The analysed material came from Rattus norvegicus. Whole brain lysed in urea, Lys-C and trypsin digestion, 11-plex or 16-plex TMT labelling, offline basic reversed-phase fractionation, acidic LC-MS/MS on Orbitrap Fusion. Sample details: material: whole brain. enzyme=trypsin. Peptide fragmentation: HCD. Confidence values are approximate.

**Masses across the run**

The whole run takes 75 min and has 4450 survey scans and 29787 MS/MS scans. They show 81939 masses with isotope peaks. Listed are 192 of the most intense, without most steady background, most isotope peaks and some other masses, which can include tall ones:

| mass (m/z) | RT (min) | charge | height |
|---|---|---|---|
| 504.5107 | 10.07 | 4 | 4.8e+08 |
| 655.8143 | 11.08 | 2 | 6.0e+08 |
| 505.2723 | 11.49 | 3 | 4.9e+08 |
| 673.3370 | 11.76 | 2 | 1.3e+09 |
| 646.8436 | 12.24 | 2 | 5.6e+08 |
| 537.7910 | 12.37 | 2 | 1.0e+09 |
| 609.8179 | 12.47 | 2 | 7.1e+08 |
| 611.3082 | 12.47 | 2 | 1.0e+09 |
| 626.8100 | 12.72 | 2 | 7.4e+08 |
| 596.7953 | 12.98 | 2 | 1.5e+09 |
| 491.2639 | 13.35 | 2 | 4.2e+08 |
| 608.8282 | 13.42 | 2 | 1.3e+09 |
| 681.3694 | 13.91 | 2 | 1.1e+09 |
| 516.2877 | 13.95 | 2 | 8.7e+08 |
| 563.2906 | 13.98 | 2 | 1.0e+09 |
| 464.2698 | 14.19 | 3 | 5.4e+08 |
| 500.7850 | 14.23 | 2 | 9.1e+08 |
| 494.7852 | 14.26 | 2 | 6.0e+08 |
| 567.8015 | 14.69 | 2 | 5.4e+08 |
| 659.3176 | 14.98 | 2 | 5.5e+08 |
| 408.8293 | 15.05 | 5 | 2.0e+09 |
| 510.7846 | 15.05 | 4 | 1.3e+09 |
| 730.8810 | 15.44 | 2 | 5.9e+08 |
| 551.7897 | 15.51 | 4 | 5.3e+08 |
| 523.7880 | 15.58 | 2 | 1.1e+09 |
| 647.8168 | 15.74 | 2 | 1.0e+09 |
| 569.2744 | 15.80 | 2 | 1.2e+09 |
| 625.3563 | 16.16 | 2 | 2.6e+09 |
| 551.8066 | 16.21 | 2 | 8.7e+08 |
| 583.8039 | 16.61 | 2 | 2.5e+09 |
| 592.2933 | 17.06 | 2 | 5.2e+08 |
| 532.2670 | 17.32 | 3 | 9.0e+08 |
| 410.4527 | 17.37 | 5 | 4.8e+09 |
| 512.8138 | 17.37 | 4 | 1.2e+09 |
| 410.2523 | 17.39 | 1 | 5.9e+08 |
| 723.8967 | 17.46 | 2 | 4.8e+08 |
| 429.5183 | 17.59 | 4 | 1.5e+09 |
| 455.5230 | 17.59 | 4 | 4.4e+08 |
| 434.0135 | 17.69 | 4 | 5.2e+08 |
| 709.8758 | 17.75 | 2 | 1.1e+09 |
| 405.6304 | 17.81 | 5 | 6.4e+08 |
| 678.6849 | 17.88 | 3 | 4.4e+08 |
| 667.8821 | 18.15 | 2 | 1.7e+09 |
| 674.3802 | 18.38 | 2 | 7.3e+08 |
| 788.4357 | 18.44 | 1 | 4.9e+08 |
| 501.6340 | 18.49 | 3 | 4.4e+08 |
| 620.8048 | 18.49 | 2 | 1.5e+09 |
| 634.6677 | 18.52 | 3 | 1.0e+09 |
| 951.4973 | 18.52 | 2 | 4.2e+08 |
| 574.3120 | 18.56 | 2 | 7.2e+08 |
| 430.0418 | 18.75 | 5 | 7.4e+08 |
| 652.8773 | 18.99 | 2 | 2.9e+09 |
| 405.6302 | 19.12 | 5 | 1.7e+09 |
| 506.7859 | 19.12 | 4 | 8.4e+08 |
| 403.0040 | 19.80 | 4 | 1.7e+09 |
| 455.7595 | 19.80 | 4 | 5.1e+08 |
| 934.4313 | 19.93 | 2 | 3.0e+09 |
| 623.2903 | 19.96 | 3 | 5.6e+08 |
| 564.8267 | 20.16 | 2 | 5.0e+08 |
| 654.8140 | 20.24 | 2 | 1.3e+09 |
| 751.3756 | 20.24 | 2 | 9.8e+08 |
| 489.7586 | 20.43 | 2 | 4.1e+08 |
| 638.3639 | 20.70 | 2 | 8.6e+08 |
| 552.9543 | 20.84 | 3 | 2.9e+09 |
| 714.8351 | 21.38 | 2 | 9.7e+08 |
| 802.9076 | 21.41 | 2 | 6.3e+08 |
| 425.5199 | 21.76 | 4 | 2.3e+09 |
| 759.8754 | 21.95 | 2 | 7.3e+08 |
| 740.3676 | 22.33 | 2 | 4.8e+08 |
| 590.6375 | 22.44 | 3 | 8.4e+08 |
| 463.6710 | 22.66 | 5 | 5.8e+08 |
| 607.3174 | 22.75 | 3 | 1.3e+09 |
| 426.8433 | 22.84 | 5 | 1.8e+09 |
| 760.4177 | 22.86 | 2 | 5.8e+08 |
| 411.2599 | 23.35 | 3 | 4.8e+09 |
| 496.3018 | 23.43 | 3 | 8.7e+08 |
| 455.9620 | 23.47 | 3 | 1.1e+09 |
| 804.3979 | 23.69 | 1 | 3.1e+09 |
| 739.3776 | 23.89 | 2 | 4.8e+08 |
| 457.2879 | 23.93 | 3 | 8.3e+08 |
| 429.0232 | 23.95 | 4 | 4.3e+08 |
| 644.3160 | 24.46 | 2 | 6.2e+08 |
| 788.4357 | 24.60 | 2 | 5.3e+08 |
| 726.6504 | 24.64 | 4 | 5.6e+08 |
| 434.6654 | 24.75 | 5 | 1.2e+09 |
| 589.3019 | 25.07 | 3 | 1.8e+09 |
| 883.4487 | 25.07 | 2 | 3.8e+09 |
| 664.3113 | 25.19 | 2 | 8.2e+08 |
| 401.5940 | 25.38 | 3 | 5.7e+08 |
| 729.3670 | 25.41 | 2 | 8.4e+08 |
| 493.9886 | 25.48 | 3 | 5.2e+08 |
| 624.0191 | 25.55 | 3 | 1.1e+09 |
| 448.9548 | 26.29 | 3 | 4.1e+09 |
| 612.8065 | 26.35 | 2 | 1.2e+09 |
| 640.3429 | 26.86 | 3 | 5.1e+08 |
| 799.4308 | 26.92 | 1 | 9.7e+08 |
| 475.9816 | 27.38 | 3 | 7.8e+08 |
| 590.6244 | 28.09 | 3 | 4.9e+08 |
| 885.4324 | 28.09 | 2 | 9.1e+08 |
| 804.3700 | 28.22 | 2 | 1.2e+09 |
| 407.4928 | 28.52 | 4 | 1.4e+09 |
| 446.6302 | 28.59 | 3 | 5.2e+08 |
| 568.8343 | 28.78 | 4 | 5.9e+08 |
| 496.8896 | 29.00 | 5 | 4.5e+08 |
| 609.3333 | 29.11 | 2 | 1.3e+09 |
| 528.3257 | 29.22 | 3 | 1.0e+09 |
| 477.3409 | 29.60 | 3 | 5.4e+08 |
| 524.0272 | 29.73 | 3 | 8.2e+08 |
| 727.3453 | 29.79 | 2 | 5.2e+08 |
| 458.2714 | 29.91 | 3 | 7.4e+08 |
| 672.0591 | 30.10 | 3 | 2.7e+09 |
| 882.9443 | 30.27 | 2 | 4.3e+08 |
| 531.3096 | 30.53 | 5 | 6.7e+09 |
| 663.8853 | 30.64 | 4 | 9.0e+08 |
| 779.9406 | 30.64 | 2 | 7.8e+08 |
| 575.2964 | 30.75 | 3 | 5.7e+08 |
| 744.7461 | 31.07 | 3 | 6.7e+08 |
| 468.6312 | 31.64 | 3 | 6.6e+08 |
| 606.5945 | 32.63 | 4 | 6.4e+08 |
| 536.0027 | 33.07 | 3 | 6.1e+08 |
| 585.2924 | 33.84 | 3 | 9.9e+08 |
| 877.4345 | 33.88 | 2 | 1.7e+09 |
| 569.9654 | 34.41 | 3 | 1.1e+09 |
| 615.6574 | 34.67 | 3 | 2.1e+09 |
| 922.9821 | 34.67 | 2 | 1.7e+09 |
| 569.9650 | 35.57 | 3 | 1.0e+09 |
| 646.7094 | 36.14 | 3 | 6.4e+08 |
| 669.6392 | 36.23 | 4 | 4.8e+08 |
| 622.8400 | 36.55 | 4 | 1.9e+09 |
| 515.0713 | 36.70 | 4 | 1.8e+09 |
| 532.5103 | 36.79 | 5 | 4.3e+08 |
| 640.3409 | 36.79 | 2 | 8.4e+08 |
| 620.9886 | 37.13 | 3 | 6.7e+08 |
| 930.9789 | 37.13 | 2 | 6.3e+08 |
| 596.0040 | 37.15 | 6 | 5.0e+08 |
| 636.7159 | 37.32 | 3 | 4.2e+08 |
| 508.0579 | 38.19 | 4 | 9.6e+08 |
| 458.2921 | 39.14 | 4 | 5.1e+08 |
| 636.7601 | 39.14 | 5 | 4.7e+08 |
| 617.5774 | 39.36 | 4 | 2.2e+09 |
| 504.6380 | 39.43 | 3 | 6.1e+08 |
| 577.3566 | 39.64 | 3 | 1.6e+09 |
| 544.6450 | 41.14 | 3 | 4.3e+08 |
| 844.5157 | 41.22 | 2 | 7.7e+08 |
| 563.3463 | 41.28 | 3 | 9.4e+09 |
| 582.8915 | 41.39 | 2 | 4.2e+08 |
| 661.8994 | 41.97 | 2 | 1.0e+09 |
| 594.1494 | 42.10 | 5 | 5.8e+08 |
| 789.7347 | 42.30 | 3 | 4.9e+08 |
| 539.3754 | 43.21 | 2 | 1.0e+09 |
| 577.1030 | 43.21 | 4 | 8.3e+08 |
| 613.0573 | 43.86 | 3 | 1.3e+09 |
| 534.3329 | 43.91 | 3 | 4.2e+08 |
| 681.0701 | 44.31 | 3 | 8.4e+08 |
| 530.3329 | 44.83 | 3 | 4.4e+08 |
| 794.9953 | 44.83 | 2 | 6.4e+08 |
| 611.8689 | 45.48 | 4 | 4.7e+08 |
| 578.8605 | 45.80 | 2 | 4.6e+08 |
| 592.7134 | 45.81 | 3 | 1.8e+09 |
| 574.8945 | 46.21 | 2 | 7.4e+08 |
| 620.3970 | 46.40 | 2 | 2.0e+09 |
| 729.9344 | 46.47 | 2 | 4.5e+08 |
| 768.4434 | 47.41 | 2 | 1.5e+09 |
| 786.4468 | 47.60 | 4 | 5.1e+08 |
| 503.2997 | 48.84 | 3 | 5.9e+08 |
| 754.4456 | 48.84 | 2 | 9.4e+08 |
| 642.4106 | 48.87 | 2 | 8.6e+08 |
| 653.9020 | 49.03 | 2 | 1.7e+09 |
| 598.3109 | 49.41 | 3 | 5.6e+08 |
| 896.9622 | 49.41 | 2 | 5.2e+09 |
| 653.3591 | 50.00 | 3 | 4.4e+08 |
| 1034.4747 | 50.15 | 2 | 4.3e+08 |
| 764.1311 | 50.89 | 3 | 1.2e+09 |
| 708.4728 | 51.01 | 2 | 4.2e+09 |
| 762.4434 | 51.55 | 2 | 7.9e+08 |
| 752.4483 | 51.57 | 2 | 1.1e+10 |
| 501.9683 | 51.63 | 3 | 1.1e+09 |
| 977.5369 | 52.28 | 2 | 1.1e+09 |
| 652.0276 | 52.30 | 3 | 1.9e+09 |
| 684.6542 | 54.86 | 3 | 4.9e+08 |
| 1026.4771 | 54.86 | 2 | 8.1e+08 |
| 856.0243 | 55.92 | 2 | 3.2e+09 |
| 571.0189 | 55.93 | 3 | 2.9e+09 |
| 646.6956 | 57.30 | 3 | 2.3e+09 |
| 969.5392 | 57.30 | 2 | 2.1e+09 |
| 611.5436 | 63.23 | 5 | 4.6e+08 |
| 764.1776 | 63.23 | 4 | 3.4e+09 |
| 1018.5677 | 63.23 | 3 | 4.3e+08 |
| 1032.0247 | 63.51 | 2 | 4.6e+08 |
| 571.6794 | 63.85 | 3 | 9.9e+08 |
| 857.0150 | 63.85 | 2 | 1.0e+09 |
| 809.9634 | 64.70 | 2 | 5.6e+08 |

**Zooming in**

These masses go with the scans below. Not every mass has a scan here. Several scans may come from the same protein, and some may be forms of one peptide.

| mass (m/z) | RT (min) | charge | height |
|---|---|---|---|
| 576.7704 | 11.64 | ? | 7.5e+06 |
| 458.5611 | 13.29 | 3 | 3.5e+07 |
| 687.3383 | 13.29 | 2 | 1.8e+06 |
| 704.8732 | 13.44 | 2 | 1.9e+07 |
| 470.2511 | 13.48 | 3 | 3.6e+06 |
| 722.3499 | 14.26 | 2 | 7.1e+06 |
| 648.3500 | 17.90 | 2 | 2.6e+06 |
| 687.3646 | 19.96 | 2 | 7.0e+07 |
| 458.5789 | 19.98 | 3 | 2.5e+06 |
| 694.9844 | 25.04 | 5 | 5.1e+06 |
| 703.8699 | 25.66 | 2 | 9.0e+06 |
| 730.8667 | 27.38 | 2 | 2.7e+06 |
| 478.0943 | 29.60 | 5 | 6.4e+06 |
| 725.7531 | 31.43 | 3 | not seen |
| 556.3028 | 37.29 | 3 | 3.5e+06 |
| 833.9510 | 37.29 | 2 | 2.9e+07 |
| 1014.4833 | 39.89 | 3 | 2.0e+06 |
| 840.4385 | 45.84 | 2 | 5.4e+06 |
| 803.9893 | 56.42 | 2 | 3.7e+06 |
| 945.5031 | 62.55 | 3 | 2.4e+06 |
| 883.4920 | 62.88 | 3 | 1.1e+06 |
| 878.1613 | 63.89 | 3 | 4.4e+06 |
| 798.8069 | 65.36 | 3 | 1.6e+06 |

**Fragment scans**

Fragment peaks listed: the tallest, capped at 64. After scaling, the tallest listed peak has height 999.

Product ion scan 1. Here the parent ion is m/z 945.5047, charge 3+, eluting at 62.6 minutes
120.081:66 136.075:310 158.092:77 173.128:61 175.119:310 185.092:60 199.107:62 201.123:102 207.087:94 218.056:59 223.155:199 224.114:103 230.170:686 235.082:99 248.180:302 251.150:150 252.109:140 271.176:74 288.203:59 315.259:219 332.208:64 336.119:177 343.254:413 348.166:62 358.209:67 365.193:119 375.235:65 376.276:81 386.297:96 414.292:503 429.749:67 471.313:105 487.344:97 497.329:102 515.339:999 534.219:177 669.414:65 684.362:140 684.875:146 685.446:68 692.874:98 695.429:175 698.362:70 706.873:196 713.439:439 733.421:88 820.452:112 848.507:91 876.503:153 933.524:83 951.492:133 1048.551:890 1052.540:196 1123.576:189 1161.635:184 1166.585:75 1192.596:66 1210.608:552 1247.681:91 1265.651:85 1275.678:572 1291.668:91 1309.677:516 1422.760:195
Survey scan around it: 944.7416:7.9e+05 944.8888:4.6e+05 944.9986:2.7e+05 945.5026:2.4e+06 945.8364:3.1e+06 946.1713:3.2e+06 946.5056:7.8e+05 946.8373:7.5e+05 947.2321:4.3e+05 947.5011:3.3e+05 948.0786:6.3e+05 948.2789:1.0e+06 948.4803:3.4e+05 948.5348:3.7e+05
Proposed sequence: [TMT6plex]-LATPTYGDLNHLVSATMSGVTTSLR (confident)
Protein: Tubulin beta-3 chain (Tubb3, Q4QRB4)
Fragment annotation: 136.08 is Y immonium | 158.09 is y1-NH3 | 173.13 is int. VT-CO | 175.12 is y1 | 199.11 is int. TP | 201.12 is int. VT | 223.16 is int. HL-CO | 224.11 is int. NH-CO | 230.17 is intact tag | 251.15 is int. HL | 252.11 is int. NH | 271.18 is y2-NH3 | 288.20 is y2 | 315.26 is a1 | 336.12 is int. YGD | 343.25 is b1 | 358.21 is y3-NH3 | 365.19 is int. LNH | 375.24 is y3 | 386.30 is a2 | 414.29 is b2 | 487.34 is a3 | 497.33 is b3-H2O | 515.34 is b3 | 534.22 is int. PTYGD | 685.45 is a5 | 695.43 is b5-H2O | 698.36 is b11-NH3²⁺ | 706.87 is b11²⁺ | 713.44 is b5 | 733.42 is y7 | 820.45 is y8 | 848.51 is a6 | 876.50 is b6 | 933.52 is b7 | 951.49 is y9 | 1048.55 is b8 | 1052.54 is y10 | 1123.58 is y11 | 1161.64 is b9 | 1192.60 is y12-H2O | 1210.61 is y12 | 1247.68 is a10 | 1275.68 is b10 | 1291.67 is y13-H2O | 1309.68 is y13 | 1422.76 is y14

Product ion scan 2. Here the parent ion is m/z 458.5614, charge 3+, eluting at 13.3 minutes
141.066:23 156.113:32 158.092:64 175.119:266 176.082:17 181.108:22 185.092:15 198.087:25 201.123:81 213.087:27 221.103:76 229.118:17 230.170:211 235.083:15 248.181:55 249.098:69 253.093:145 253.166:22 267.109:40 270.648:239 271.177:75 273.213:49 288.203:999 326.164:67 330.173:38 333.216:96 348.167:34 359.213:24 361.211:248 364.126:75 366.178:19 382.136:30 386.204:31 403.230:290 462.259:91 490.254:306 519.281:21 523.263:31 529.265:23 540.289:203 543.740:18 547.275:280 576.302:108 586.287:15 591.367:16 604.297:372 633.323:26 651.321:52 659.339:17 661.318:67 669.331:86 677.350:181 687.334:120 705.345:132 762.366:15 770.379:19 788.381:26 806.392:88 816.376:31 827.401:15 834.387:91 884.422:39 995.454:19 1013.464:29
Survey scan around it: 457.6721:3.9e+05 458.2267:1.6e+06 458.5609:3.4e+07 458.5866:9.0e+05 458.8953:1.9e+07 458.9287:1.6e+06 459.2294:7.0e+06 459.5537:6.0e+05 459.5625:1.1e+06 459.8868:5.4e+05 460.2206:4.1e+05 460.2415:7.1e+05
Proposed sequence: [TMT6plex]-MEGGTEHDLR (confident)
Protein: Arsenite-resistance protein 2 (Srrt, A0A8I6AM26)
Fragment annotation: 158.09 is y1-NH3 | 175.12 is y1 | 201.12 is int. DL-CO | 229.12 is int. DL | 230.17 is intact tag | 249.10 is int. EH-H2O | 253.09 is int. HD | 267.11 is int. EH | 270.65 is y4²⁺ | 271.18 is y2-NH3 | 288.20 is y2 | 326.16 is y5-H2O²⁺ | 333.22 is a1 | 361.21 is b1 | 364.13 is int. EHD-H2O | 366.18 is int. HDL | 382.14 is int. EHD | 386.20 is y3-NH3 | 403.23 is y3 | 462.26 is a2 | 490.25 is b2 | 519.28 is a3 | 523.26 is y4-NH3 | 529.27 is b3-H2O | 540.29 is y4 | 543.74 is b8²⁺ | 547.28 is b3 | 576.30 is a4 | 586.29 is b4-H2O | 604.30 is b4 | 651.32 is y5-H2O | 669.33 is y5 | 677.35 is a5 | 687.33 is b5-H2O | 705.35 is b5 | 770.38 is y6 | 806.39 is a6 | 816.38 is b6-H2O | 827.40 is y7 | 834.39 is b6 | 884.42 is y8 | 995.45 is y9-H2O | 1013.46 is y9

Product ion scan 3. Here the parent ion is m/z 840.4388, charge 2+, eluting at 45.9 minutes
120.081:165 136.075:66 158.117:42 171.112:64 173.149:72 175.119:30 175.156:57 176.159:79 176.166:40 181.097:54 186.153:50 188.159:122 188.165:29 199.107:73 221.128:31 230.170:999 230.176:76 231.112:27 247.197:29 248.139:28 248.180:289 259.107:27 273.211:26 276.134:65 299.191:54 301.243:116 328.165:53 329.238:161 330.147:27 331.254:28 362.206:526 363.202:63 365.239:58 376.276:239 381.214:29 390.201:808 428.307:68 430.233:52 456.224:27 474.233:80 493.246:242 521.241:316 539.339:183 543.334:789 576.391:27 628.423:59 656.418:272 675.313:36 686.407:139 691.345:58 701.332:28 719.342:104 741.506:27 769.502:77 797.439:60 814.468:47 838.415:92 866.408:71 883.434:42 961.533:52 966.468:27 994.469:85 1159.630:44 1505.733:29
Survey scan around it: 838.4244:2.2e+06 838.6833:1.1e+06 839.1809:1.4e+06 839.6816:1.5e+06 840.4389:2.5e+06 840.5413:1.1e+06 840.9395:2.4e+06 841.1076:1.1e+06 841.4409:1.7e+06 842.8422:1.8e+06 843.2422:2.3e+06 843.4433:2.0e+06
Proposed sequence: [TMT6plex]-C[Carbamidomethyl]MPTFQFYK[TMT6plex] (confident)
Protein: Thioredoxin (Txn, P11232)
Fragment annotation: 120.08 is F immonium | 136.08 is Y immonium | 171.11 is int. PT-CO | 181.10 is int. PT-H2O | 199.11 is int. PT | 230.17 is intact tag | 248.14 is int. FQ-CO | 276.13 is int. FQ | 330.15 is int. MPT | 362.21 is a1 | 376.28 is y1 | 390.20 is b1 | 474.23 is int. PTFQ | 493.25 is a2 | 521.24 is b2 | 539.34 is y2 | 686.41 is y3 | 691.35 is a4 | 701.33 is b4-H2O | 719.34 is b4 | 797.44 is y4-NH3 | 814.47 is y4 | 838.42 is a5 | 866.41 is b5 | 961.53 is y5 | 966.47 is a6 | 994.47 is b6 | 1159.63 is y7

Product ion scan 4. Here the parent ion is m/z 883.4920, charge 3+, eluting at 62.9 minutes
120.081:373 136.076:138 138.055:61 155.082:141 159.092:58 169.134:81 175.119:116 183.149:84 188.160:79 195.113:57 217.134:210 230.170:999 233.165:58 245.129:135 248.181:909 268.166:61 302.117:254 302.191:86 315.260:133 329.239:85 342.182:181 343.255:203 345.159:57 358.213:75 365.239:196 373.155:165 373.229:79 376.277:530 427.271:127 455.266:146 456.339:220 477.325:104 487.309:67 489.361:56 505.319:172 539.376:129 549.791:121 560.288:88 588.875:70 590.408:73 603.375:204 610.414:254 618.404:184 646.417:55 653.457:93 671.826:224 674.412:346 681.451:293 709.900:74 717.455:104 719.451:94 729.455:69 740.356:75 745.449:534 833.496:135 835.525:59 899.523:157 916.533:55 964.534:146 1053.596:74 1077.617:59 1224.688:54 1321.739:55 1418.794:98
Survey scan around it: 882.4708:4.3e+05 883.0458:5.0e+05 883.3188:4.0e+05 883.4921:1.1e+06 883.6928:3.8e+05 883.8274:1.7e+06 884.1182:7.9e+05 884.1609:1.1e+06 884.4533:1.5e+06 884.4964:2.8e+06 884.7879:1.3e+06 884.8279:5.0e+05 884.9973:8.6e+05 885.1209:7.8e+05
Proposed sequence: [TMT6plex]-ILM[Oxidation]AAPGM[Oxidation]AIPPFIMNTLEK[TMT6plex] (confident)
Protein: Sideroflexin-1 (Sfxn1, Q63965)
Fragment annotation: 120.08 is F immonium | 230.17 is intact tag | 302.12 is int. PGM[Oxidation] | 315.26 is a1 | 342.18 is int. PPF | 343.26 is b1 | 358.21 is int. PFI | 373.16 is int. APGM[Oxidation] | 376.28 is y1 | 455.27 is int. IPPF | 456.34 is b2 | 487.31 is y2-H2O | 505.32 is y2 | 539.38 is b3-CH4SO | 603.38 is b3 | 610.41 is b4-CH4SO | 618.40 is y3 | 646.42 is a4 | 674.41 is b4 | 681.45 is b5-CH4SO | 709.90 is y10²⁺ | 717.46 is a5 | 719.45 is y4 | 745.45 is b5 | 833.50 is y5 | 835.53 is b7-CH4SO | 899.52 is b7 | 964.53 is y6 | 1053.60 is b9-CH4SO | 1077.62 is y7 | 1224.69 is y8 | 1321.74 is y9 | 1418.79 is y10

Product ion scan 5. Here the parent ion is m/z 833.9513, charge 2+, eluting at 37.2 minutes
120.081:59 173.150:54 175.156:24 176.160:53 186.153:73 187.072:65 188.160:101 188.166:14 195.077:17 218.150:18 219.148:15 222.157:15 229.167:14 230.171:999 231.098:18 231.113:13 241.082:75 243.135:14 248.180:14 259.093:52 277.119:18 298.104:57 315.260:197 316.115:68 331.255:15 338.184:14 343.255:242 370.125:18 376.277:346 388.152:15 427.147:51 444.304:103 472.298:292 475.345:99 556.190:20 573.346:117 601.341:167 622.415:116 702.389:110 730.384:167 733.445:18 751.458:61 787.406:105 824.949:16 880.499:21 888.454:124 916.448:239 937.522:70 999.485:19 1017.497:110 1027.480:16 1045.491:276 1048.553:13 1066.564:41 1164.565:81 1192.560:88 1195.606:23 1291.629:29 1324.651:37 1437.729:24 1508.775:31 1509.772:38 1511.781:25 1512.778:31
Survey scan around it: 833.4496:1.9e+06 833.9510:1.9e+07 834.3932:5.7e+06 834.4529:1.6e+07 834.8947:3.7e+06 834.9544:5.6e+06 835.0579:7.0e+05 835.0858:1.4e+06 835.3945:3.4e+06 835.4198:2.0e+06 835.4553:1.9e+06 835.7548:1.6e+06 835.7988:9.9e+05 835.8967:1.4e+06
Proposed sequence: [TMT6plex]-LEEEGEEFVK[TMT6plex] (confident)
Protein: Sterol carrier protein 2 (Scp2, P11915)
Fragment annotation: 120.08 is F immonium | 187.07 is int. EG | 230.17 is intact tag | 231.10 is int. EE-CO | 241.08 is int. EE-H2O | 259.09 is int. EE | 277.12 is int. EF | 298.10 is int. EEG-H2O | 315.26 is a1 | 316.12 is int. EEG | 343.26 is b1 | 376.28 is y1 | 444.30 is a2 | 472.30 is b2 | 475.35 is y2 | 573.35 is a3 | 601.34 is b3 | 622.42 is y3 | 702.39 is a4 | 730.38 is b4 | 733.45 is y4-H2O | 751.46 is y4 | 787.41 is b5 | 824.95 is precursor-H2O²⁺ | 880.50 is y5 | 888.45 is a6 | 916.45 is b6 | 937.52 is y6 | 1017.50 is a7 | 1027.48 is b7-H2O | 1045.49 is b7 | 1048.55 is y7-H2O | 1066.56 is y7 | 1164.57 is a8 | 1192.56 is b8 | 1195.61 is y8 | 1291.63 is b9 | 1324.65 is y9

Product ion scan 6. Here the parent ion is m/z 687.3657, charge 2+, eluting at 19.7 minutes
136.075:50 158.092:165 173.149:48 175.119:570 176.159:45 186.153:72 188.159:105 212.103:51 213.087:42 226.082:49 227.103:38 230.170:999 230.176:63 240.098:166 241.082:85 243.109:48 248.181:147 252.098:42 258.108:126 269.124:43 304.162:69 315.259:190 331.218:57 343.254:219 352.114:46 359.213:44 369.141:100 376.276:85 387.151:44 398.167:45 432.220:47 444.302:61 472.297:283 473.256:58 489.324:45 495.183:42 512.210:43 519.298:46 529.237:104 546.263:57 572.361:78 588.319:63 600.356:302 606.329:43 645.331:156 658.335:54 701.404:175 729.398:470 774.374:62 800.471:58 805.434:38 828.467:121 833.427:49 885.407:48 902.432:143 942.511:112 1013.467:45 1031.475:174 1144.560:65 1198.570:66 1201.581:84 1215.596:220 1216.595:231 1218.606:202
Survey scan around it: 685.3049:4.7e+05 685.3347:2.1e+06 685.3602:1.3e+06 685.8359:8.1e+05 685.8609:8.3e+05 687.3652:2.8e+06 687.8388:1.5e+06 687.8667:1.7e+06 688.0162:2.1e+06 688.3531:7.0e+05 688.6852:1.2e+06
Proposed sequence: [TMT6plex]-LEQEVNQER (confident)
Protein: Breakpoint cluster region protein (Bcr, F1LXF1)
Fragment annotation: 158.09 is y1-NH3 | 175.12 is y1 | 230.17 is intact tag | 240.10 is int. EQ-H2O | 243.11 is int. NQ | 258.11 is int. EQ | 304.16 is y2 | 315.26 is a1 | 343.25 is b1 | 369.14 is int. EQE-H2O | 387.15 is int. EQE | 432.22 is y3 | 444.30 is a2 | 472.30 is b2 | 529.24 is y4-NH3 | 546.26 is y4 | 572.36 is a3 | 600.36 is b3 | 645.33 is y5 | 701.40 is a4 | 729.40 is b4 | 774.37 is y6 | 800.47 is a5 | 828.47 is b5 | 885.41 is y7-NH3 | 902.43 is y7 | 942.51 is b6 | 1013.47 is y8-H2O | 1031.48 is y8

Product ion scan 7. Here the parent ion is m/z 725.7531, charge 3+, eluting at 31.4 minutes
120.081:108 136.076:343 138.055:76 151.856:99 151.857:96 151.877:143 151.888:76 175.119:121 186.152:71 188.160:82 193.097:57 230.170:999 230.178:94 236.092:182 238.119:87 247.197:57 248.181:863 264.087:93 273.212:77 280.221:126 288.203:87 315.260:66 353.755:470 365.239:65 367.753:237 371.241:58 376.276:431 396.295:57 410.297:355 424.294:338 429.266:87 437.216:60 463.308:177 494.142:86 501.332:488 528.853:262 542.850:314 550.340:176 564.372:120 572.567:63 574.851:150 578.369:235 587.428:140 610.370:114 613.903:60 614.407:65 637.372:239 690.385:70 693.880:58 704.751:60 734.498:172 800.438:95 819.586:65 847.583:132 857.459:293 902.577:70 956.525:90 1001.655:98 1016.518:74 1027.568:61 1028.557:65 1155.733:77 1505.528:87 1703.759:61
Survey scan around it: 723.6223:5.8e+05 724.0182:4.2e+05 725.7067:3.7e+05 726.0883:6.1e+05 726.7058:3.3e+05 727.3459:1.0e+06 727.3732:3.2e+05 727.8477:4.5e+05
Proposed sequence: [TMT6plex]-K[TMT6plex]FLPGM[Oxidation]AVGYSSSK[TMT6plex] (confident)
Protein: Spermidine synthase (Srm, M0RCX8)
Fragment annotation: 120.08 is F immonium | 136.08 is Y immonium | 230.17 is intact tag | 367.75 is b2²⁺ | 376.28 is y1 | 424.29 is b3²⁺ | 463.31 is y2 | 501.33 is b5²⁺ | 550.34 is y3 | 574.85 is b6²⁺ | 587.43 is b1 | 610.37 is b7²⁺ | 637.37 is y4 | 734.50 is b2 | 800.44 is y5 | 819.59 is a3 | 847.58 is b3 | 857.46 is y6 | 956.53 is y7 | 1001.66 is b5 | 1027.57 is y8 | 1155.73 is b7-CH4SO

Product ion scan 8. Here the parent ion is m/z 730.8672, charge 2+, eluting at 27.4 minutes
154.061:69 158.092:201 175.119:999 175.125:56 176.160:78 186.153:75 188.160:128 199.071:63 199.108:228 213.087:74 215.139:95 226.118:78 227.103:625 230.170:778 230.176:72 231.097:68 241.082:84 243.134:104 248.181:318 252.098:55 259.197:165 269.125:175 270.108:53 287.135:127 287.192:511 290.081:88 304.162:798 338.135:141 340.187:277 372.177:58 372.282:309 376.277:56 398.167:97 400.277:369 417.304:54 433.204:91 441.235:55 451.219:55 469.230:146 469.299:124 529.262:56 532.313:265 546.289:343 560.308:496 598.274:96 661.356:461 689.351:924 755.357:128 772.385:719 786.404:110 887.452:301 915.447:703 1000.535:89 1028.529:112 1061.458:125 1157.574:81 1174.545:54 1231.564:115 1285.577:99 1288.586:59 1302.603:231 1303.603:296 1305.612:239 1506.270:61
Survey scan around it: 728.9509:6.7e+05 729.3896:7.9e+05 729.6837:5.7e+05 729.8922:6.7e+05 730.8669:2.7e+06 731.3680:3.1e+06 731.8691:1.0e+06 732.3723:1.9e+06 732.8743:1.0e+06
Proposed sequence: [TMT6plex]-GLC[Carbamidomethyl]EPELEER (confident)
Protein: NEDD4-binding protein 1 (N4bp1, D3ZT79)
Fragment annotation: 158.09 is y1-NH3 | 175.12 is y1 | 199.11 is int. EP-CO | 215.14 is int. EL-CO | 227.10 is int. EP | 230.17 is intact tag | 243.13 is int. EL | 259.20 is a1 | 287.14 is y2-NH3 | 287.19 is b1 | 290.08 is int. C[Carbamidomethyl]E | 304.16 is y2 | 340.19 is int. PEL | 372.18 is int. ELE | 372.28 is a2 | 400.28 is b2 | 433.20 is y3 | 451.22 is y7²⁺ | 469.23 is int. EPEL | 529.26 is y4-NH3 | 532.31 is a3 | 546.29 is y4 | 560.31 is b3 | 598.27 is int. PELEE | 661.36 is a4 | 689.35 is b4 | 755.36 is y6-NH3 | 772.39 is y6 | 786.40 is b5 | 887.45 is a6 | 915.45 is b6 | 1000.54 is a7 | 1028.53 is b7 | 1061.46 is y8 | 1157.57 is b8 | 1174.55 is y9

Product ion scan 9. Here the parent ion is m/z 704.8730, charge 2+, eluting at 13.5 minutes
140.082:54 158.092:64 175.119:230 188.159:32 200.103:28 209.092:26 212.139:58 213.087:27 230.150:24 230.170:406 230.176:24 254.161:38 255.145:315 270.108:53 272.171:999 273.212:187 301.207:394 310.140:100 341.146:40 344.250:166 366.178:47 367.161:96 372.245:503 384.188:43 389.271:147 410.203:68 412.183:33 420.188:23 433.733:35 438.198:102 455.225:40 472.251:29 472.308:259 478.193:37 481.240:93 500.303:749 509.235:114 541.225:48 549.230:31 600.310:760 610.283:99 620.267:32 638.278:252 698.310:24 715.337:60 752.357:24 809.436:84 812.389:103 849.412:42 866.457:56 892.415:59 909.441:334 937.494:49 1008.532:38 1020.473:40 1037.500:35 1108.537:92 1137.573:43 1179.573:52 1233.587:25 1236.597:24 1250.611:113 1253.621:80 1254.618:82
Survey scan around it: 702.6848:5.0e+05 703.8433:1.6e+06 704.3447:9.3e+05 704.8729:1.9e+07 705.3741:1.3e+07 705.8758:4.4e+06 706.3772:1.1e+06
Proposed sequence: [TMT6plex]-AAQPPDGAAEPR (confident)
Protein: Breakpoint cluster region protein (Bcr, F1LXF1)
Fragment annotation: 158.09 is y1-NH3 | 175.12 is y1 | 200.10 is int. AQ | 213.09 is int. PD | 230.17 is intact tag | 254.16 is y2-H2O | 255.15 is y2-NH3 | 270.11 is int. PDG | 272.17 is y2 | 273.21 is a1 | 301.21 is b1 | 310.14 is int. PPD | 341.15 is int. PDGA | 344.25 is a2 | 367.16 is int. PPDG | 372.25 is b2 | 384.19 is y3-NH3 | 412.18 is int. PDGAA | 438.20 is int. QPPD | 455.23 is y9²⁺ | 472.25 is y4 | 472.31 is a3 | 500.30 is b3 | 509.24 is int. PPDGAA | 541.23 is int. PDGAAE | 600.31 is y6 | 698.31 is y7-NH3 | 715.34 is y7 | 809.44 is b6 | 812.39 is y8 | 866.46 is b7 | 892.42 is y9-NH3 | 909.44 is y9 | 937.49 is b8 | 1008.53 is b9 | 1020.47 is y10-NH3 | 1037.50 is y10 | 1108.54 is y11 | 1137.57 is b10

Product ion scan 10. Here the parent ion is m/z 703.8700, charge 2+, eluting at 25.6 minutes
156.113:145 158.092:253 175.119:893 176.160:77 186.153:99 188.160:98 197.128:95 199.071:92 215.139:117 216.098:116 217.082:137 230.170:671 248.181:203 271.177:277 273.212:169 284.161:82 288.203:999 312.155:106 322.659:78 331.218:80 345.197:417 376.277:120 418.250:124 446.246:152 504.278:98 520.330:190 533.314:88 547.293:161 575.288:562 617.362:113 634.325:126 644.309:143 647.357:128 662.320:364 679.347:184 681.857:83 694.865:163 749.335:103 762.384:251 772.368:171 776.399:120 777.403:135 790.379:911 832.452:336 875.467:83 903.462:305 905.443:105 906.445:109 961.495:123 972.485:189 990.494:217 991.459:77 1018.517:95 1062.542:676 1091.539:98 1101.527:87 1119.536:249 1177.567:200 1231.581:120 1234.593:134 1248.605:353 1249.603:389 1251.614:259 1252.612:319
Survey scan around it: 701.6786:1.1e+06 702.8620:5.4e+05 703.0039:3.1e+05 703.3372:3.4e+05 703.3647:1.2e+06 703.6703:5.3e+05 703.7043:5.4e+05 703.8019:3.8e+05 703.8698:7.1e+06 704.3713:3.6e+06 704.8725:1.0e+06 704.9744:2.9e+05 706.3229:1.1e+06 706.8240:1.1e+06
Proposed sequence: [TMT6plex]-DTESQLSELR (confident)
Protein: Golgin subfamily A member 4 (Golga4, Q5U4E6)
Fragment annotation: 158.09 is y1-NH3 | 175.12 is y1 | 199.07 is int. ES-H2O | 216.10 is int. SQ | 217.08 is int. ES | 230.17 is intact tag | 271.18 is y2-NH3 | 288.20 is y2 | 345.20 is b1 | 418.25 is a2 | 446.25 is b2 | 504.28 is y4 | 547.29 is a3 | 575.29 is b3 | 617.36 is y5 | 634.33 is a4 | 644.31 is b4-H2O | 662.32 is b4 | 694.87 is precursor-H2O²⁺ | 762.38 is a5 | 772.37 is b5-H2O | 790.38 is b5 | 832.45 is y7 | 875.47 is a6 | 903.46 is b6 | 961.50 is y8 | 972.49 is b7-H2O | 990.49 is b7 | 1062.54 is y9 | 1091.54 is a8 | 1101.53 is b8-H2O | 1119.54 is b8

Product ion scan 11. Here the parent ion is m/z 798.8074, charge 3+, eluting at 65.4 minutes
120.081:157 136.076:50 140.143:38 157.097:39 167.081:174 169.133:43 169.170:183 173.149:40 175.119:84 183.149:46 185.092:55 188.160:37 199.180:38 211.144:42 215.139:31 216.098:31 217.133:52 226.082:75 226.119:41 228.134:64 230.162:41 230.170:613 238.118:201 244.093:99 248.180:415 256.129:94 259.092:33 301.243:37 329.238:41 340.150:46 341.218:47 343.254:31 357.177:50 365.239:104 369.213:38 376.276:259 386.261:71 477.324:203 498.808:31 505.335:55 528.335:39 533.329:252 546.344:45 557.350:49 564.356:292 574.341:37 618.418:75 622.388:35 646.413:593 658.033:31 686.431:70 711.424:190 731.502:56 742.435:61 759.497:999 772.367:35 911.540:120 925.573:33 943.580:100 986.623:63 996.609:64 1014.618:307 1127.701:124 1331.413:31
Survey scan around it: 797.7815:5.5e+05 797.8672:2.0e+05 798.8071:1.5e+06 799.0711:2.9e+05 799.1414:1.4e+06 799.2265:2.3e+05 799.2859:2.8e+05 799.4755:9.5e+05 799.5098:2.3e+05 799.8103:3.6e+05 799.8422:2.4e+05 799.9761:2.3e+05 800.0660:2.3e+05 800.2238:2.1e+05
Proposed sequence: [TMT6plex]-VGFLLPSAIINEISFSTK[TMT6plex] (confident)
Protein: RCG34143 (Krt222, A6HIX3)
Fragment annotation: 120.08 is F immonium | 157.10 is int. PS-CO | 167.08 is int. PS-H2O | 183.15 is int. LP-CO | 185.09 is int. PS | 211.14 is int. LP | 216.10 is int. NE-CO | 226.08 is int. NE-H2O | 228.13 is int. IN | 230.16 is y2-H2O²⁺ | 230.17 is intact tag | 238.12 is int. PSA-H2O | 244.09 is int. NE | 256.13 is int. PSA | 301.24 is a1 | 329.24 is b1 | 341.22 is int. IIN | 357.18 is int. INE | 369.21 is int. LPSA | 376.28 is y1 | 386.26 is b2 | 477.32 is y2 | 505.34 is a3 | 533.33 is b3 | 546.34 is y3-H2O | 564.36 is y3 | 618.42 is a4 | 646.41 is b4 | 711.42 is y4 | 731.50 is a5 | 759.50 is b5 | 911.54 is y6 | 925.57 is b7-H2O | 943.58 is b7 | 986.62 is a8 | 996.61 is b8-H2O | 1014.62 is b8 | 1127.70 is b9

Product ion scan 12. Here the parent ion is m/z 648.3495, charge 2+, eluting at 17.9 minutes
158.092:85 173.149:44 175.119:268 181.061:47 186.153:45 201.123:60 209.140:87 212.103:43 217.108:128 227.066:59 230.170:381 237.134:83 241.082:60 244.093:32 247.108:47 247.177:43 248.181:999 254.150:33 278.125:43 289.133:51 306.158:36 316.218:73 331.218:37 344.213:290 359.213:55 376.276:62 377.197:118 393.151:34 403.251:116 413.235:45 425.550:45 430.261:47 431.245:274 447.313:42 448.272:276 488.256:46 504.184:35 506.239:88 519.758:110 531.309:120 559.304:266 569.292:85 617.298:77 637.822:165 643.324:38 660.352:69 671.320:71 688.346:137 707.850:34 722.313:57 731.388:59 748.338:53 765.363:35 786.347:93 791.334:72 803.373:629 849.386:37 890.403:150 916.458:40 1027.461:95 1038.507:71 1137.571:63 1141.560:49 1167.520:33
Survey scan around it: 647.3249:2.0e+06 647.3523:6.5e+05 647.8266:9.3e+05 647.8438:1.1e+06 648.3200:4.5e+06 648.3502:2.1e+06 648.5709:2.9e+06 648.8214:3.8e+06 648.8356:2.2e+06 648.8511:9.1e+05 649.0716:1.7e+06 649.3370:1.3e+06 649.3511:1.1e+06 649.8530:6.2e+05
Proposed sequence: [TMT6plex]-EEEMTAK[TMT6plex] (fairly confident)
Protein: Golgin subfamily A member 4 (Golga4, Q5U4E6)
Fragment annotation: 230.17 is intact tag | 331.22 is a1 | 359.21 is b1 | 376.28 is y1 | 447.31 is y2 | 488.26 is b2 | 617.30 is b3 | 748.34 is b4 | 849.39 is b5

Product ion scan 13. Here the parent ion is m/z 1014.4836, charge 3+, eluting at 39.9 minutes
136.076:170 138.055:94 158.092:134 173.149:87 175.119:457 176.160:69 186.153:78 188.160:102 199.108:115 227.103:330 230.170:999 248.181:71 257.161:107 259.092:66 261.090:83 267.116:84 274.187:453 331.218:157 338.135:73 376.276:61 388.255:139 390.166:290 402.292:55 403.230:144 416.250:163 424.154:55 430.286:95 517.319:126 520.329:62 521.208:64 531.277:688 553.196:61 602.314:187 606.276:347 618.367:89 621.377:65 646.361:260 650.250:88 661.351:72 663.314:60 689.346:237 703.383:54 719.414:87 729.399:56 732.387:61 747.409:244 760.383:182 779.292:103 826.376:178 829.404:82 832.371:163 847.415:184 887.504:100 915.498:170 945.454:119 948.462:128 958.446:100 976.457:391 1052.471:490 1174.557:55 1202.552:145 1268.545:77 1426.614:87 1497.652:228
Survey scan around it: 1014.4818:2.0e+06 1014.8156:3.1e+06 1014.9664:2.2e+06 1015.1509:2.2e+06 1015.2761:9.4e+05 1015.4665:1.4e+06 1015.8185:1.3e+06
Proposed sequence: [TMT6plex]-C[Carbamidomethyl]TDPELVSPDSGC[Carbamidomethyl]ETTLEEATGSK[TMT6plex] (fairly confident)
Protein: Isoform L of Band 4.1-like protein 1 (Epb41l1, Q9WTP0-2) (or a close relative)
Fragment annotation: 230.17 is intact tag | 376.28 is y1 | 520.33 is y3 | 606.28 is b3 | 621.38 is y4 | 689.35 is y11-NH3²⁺ | 832.37 is b5 | 945.45 is b6
Further peaks fit a co-eluting peptide: [TMT6plex]-WDASASEPEYMEEVR/2 at m/z 1014.46, with 175.12 is y1 | 274.19 is y2 | 403.23 is y3 | 531.28 is b2 | 602.31 is b3 | 663.31 is y5 | 760.38 is b5 | 826.38 is y6 | 847.42 is b6 | 976.46 is b7 | 1052.47 is y8 | 1202.55 is b9 | 1268.55 is y10 | 1426.61 is y12 | 1497.65 is y13

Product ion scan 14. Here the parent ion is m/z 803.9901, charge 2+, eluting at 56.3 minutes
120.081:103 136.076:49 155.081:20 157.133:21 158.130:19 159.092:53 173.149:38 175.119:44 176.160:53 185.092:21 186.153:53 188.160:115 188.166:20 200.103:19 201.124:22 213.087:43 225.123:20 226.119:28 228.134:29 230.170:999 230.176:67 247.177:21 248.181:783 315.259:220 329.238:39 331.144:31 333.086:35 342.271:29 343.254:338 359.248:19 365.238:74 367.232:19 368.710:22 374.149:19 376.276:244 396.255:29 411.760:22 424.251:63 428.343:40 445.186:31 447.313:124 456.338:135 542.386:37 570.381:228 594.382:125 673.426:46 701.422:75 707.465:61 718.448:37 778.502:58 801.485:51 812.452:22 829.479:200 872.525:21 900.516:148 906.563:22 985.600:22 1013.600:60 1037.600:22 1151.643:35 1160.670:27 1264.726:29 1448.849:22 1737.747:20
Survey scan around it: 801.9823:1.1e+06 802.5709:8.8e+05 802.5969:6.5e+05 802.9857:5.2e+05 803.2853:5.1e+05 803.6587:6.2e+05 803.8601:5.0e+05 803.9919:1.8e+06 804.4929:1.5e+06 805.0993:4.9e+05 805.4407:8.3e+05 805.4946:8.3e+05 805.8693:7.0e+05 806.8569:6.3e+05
Proposed sequence: [TMT6plex]-LINMQAIFAK[TMT6plex] (confident)
Protein: Deoxyhypusine synthase (Dhps, Q6AY53)
Fragment annotation: 120.08 is F immonium | 200.10 is int. QA | 228.13 is int. IN | 230.17 is intact tag | 315.26 is a1 | 331.14 is int. MQA | 343.25 is b1 | 359.25 is y1-NH3 | 374.15 is int. NMQ | 376.28 is y1 | 428.34 is a2 | 445.19 is int. NMQA | 447.31 is y2 | 456.34 is b2 | 542.39 is a3 | 570.38 is b3 | 594.38 is y3 | 673.43 is a4 | 701.42 is b4 | 707.47 is y4 | 778.50 is y5 | 801.49 is a5 | 812.45 is b5-NH3 | 829.48 is b5 | 872.53 is a6 | 900.52 is b6 | 906.56 is y6 | 985.60 is a7 | 1013.60 is b7 | 1037.60 is y7 | 1151.64 is y8 | 1160.67 is b8 | 1264.73 is y9

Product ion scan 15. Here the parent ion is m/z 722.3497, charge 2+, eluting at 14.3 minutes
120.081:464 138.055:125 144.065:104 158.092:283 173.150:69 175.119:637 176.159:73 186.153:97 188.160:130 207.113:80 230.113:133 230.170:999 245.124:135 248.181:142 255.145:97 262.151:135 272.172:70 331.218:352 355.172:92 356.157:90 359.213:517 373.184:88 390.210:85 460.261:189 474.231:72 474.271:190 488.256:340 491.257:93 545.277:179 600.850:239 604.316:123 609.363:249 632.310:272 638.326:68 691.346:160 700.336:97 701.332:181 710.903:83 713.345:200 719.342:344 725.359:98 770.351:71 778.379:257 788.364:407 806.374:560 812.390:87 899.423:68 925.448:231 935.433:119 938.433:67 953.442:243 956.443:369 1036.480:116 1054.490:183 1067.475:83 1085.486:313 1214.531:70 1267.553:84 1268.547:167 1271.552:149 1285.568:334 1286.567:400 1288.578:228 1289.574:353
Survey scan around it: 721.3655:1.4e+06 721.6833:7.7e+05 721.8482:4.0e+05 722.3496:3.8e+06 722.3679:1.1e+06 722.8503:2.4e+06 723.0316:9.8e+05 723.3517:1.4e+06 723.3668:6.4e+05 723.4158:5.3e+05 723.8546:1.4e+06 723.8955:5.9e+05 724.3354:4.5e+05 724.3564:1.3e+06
Proposed sequence: [TMT6plex]-EEGSSSFTQSR (confident)
Protein: Semaphorin-4G (Sema4g, A6JHH1)
Fragment annotation: 120.08 is F immonium | 158.09 is y1-NH3 | 175.12 is y1 | 230.11 is int. TQ | 230.17 is intact tag | 245.12 is y2-NH3 | 262.15 is y2 | 331.22 is a1 | 359.21 is b1 | 373.18 is y3-NH3 | 390.21 is y3 | 460.26 is a2 | 474.23 is y4-NH3 | 488.26 is b2 | 491.26 is y4 | 545.28 is b3 | 604.32 is a4 | 632.31 is b4 | 638.33 is y5 | 691.35 is a5 | 701.33 is b5-H2O | 713.35 is precursor-H2O²⁺ | 719.34 is b5 | 725.36 is y6 | 778.38 is a6 | 788.36 is b6-H2O | 806.37 is b6 | 812.39 is y7 | 899.42 is y8 | 925.45 is a7 | 935.43 is b7-H2O | 938.43 is y9-H2O | 953.44 is b7 | 956.44 is y9 | 1036.48 is b8-H2O | 1054.49 is b8 | 1067.48 is y10-H2O | 1085.49 is y10

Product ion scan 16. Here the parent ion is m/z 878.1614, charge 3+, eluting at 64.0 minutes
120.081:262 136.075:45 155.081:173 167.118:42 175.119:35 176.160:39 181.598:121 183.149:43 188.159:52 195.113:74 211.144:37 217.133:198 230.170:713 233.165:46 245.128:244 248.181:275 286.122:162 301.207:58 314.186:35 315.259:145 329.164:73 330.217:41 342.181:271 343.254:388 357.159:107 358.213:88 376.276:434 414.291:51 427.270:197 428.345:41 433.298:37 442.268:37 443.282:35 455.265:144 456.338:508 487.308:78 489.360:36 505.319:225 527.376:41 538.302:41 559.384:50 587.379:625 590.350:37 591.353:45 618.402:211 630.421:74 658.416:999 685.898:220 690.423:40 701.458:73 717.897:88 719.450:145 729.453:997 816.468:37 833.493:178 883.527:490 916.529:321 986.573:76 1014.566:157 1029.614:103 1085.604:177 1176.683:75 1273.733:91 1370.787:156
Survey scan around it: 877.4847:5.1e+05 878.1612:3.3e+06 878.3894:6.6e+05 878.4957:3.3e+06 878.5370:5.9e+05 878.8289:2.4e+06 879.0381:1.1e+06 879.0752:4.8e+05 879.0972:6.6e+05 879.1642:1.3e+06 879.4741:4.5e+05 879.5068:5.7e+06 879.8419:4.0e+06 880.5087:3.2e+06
Relative to scan 4, the neutral mass is about 15.99 Da lighter. The peaks in common include that scan's b1, b2, y1, y2, y3, y4 and y5. Shifted by that mass: scan 4's b3 to 587.38, b4 to 658.42, b5 to 729.45, b7 to 883.53.
Proposed sequence: [TMT6plex]-ILMAAPGMAIPPFIM[Oxidation]NTLEK[TMT6plex] (confident)
Protein: Sideroflexin-1 (Sfxn1, Q63965)
Fragment annotation: 120.08 is F immonium | 155.08 is int. PG | 167.12 is int. PP-CO | 183.15 is int. IP-CO | 195.11 is int. PP | 211.14 is int. IP | 217.13 is int. PF-CO | 230.17 is intact tag | 245.13 is int. PF | 286.12 is int. PGM | 315.26 is a1 | 342.18 is int. PPF | 343.25 is b1 | 357.16 is int. APGM | 358.21 is int. PFI | 376.28 is y1 | 428.35 is a2 | 455.27 is int. IPPF | 456.34 is b2 | 487.31 is y2-H2O | 505.32 is y2 | 538.30 is y7-H2O²⁺ | 559.38 is a3 | 587.38 is b3 | 618.40 is y3 | 630.42 is a4 | 658.42 is b4 | 685.90 is y10-CH4SO²⁺ | 701.46 is a5 | 717.90 is y10²⁺ | 719.45 is y4 | 729.45 is b5 | 816.47 is y5-NH3 | 833.49 is y5 | 883.53 is b7 | 916.53 is y6-CH4SO | 986.57 is a8 | 1014.57 is b8 | 1029.61 is y7-CH4SO | 1085.60 is b9 | 1176.68 is y8-CH4SO | 1273.73 is y9-CH4SO | 1370.79 is y10-CH4SO

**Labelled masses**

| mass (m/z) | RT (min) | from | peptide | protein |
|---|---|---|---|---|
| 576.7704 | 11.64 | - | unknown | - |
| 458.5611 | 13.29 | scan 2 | [TMT6plex]-MEGGTEHDLR | Srrt |
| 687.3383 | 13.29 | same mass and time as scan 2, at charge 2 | [TMT6plex]-MEGGTEHDLR | Srrt |
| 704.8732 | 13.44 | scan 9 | [TMT6plex]-AAQPPDGAAEPR | Bcr |
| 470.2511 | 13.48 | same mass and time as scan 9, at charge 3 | [TMT6plex]-AAQPPDGAAEPR | Bcr |
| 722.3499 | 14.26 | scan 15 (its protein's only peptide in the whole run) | [TMT6plex]-EEGSSSFTQSR | Sema4g (rests on one peptide) |
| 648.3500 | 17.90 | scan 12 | [TMT6plex]-EEEMTAK[TMT6plex] | Golga4 |
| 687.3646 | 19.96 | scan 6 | [TMT6plex]-LEQEVNQER | Bcr |
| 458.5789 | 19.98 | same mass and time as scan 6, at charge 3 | [TMT6plex]-LEQEVNQER | Bcr |
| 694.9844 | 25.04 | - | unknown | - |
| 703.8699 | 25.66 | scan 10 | [TMT6plex]-DTESQLSELR | Golga4 |
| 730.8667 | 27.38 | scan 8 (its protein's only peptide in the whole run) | [TMT6plex]-GLC[Carbamidomethyl]EPELEER | N4bp1 (rests on one peptide) |
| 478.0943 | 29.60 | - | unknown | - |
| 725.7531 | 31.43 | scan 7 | [TMT6plex]-K[TMT6plex]FLPGM[Oxidation]AVGYSSSK[TMT6plex] | Srm |
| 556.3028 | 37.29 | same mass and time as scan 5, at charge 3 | [TMT6plex]-LEEEGEEFVK[TMT6plex] | Scp2 |
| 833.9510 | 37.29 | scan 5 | [TMT6plex]-LEEEGEEFVK[TMT6plex] | Scp2 |
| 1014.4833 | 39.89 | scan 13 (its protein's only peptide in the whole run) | [TMT6plex]-C[Carbamidomethyl]TDPELVSPDSGC[Carbamidomethyl]ETTLEEATGSK[TMT6plex] | Epb41l1 (or a close relative) (rests on one peptide) |
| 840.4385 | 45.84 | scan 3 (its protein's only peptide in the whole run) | [TMT6plex]-C[Carbamidomethyl]MPTFQFYK[TMT6plex] | Txn (rests on one peptide) |
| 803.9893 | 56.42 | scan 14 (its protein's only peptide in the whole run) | [TMT6plex]-LINMQAIFAK[TMT6plex] | Dhps (rests on one peptide) |
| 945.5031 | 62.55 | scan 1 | [TMT6plex]-LATPTYGDLNHLVSATMSGVTTSLR | Tubb3 |
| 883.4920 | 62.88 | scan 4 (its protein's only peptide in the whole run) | [TMT6plex]-ILM[Oxidation]AAPGM[Oxidation]AIPPFIMNTLEK[TMT6plex] | Sfxn1 (rests on one peptide) |
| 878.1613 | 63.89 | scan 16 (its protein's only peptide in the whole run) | [TMT6plex]-ILMAAPGMAIPPFIM[Oxidation]NTLEK[TMT6plex] | Sfxn1 (rests on one peptide) |
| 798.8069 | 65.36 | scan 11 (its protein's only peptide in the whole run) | [TMT6plex]-VGFLLPSAIINEISFSTK[TMT6plex] | Krt222 (rests on one peptide) |

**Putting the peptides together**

- Scans 6 and 9: 2 peptides of Breakpoint cluster region protein (Bcr, F1LXF1). These scans cover residues 45-53 and 80-91 of its 1270 residues.
- Scans 10 and 12: 2 peptides of Golgin subfamily A member 4 (Golga4, Q5U4E6). These scans cover residues 1702-1711 and 2099-2105 of its 2259 residues.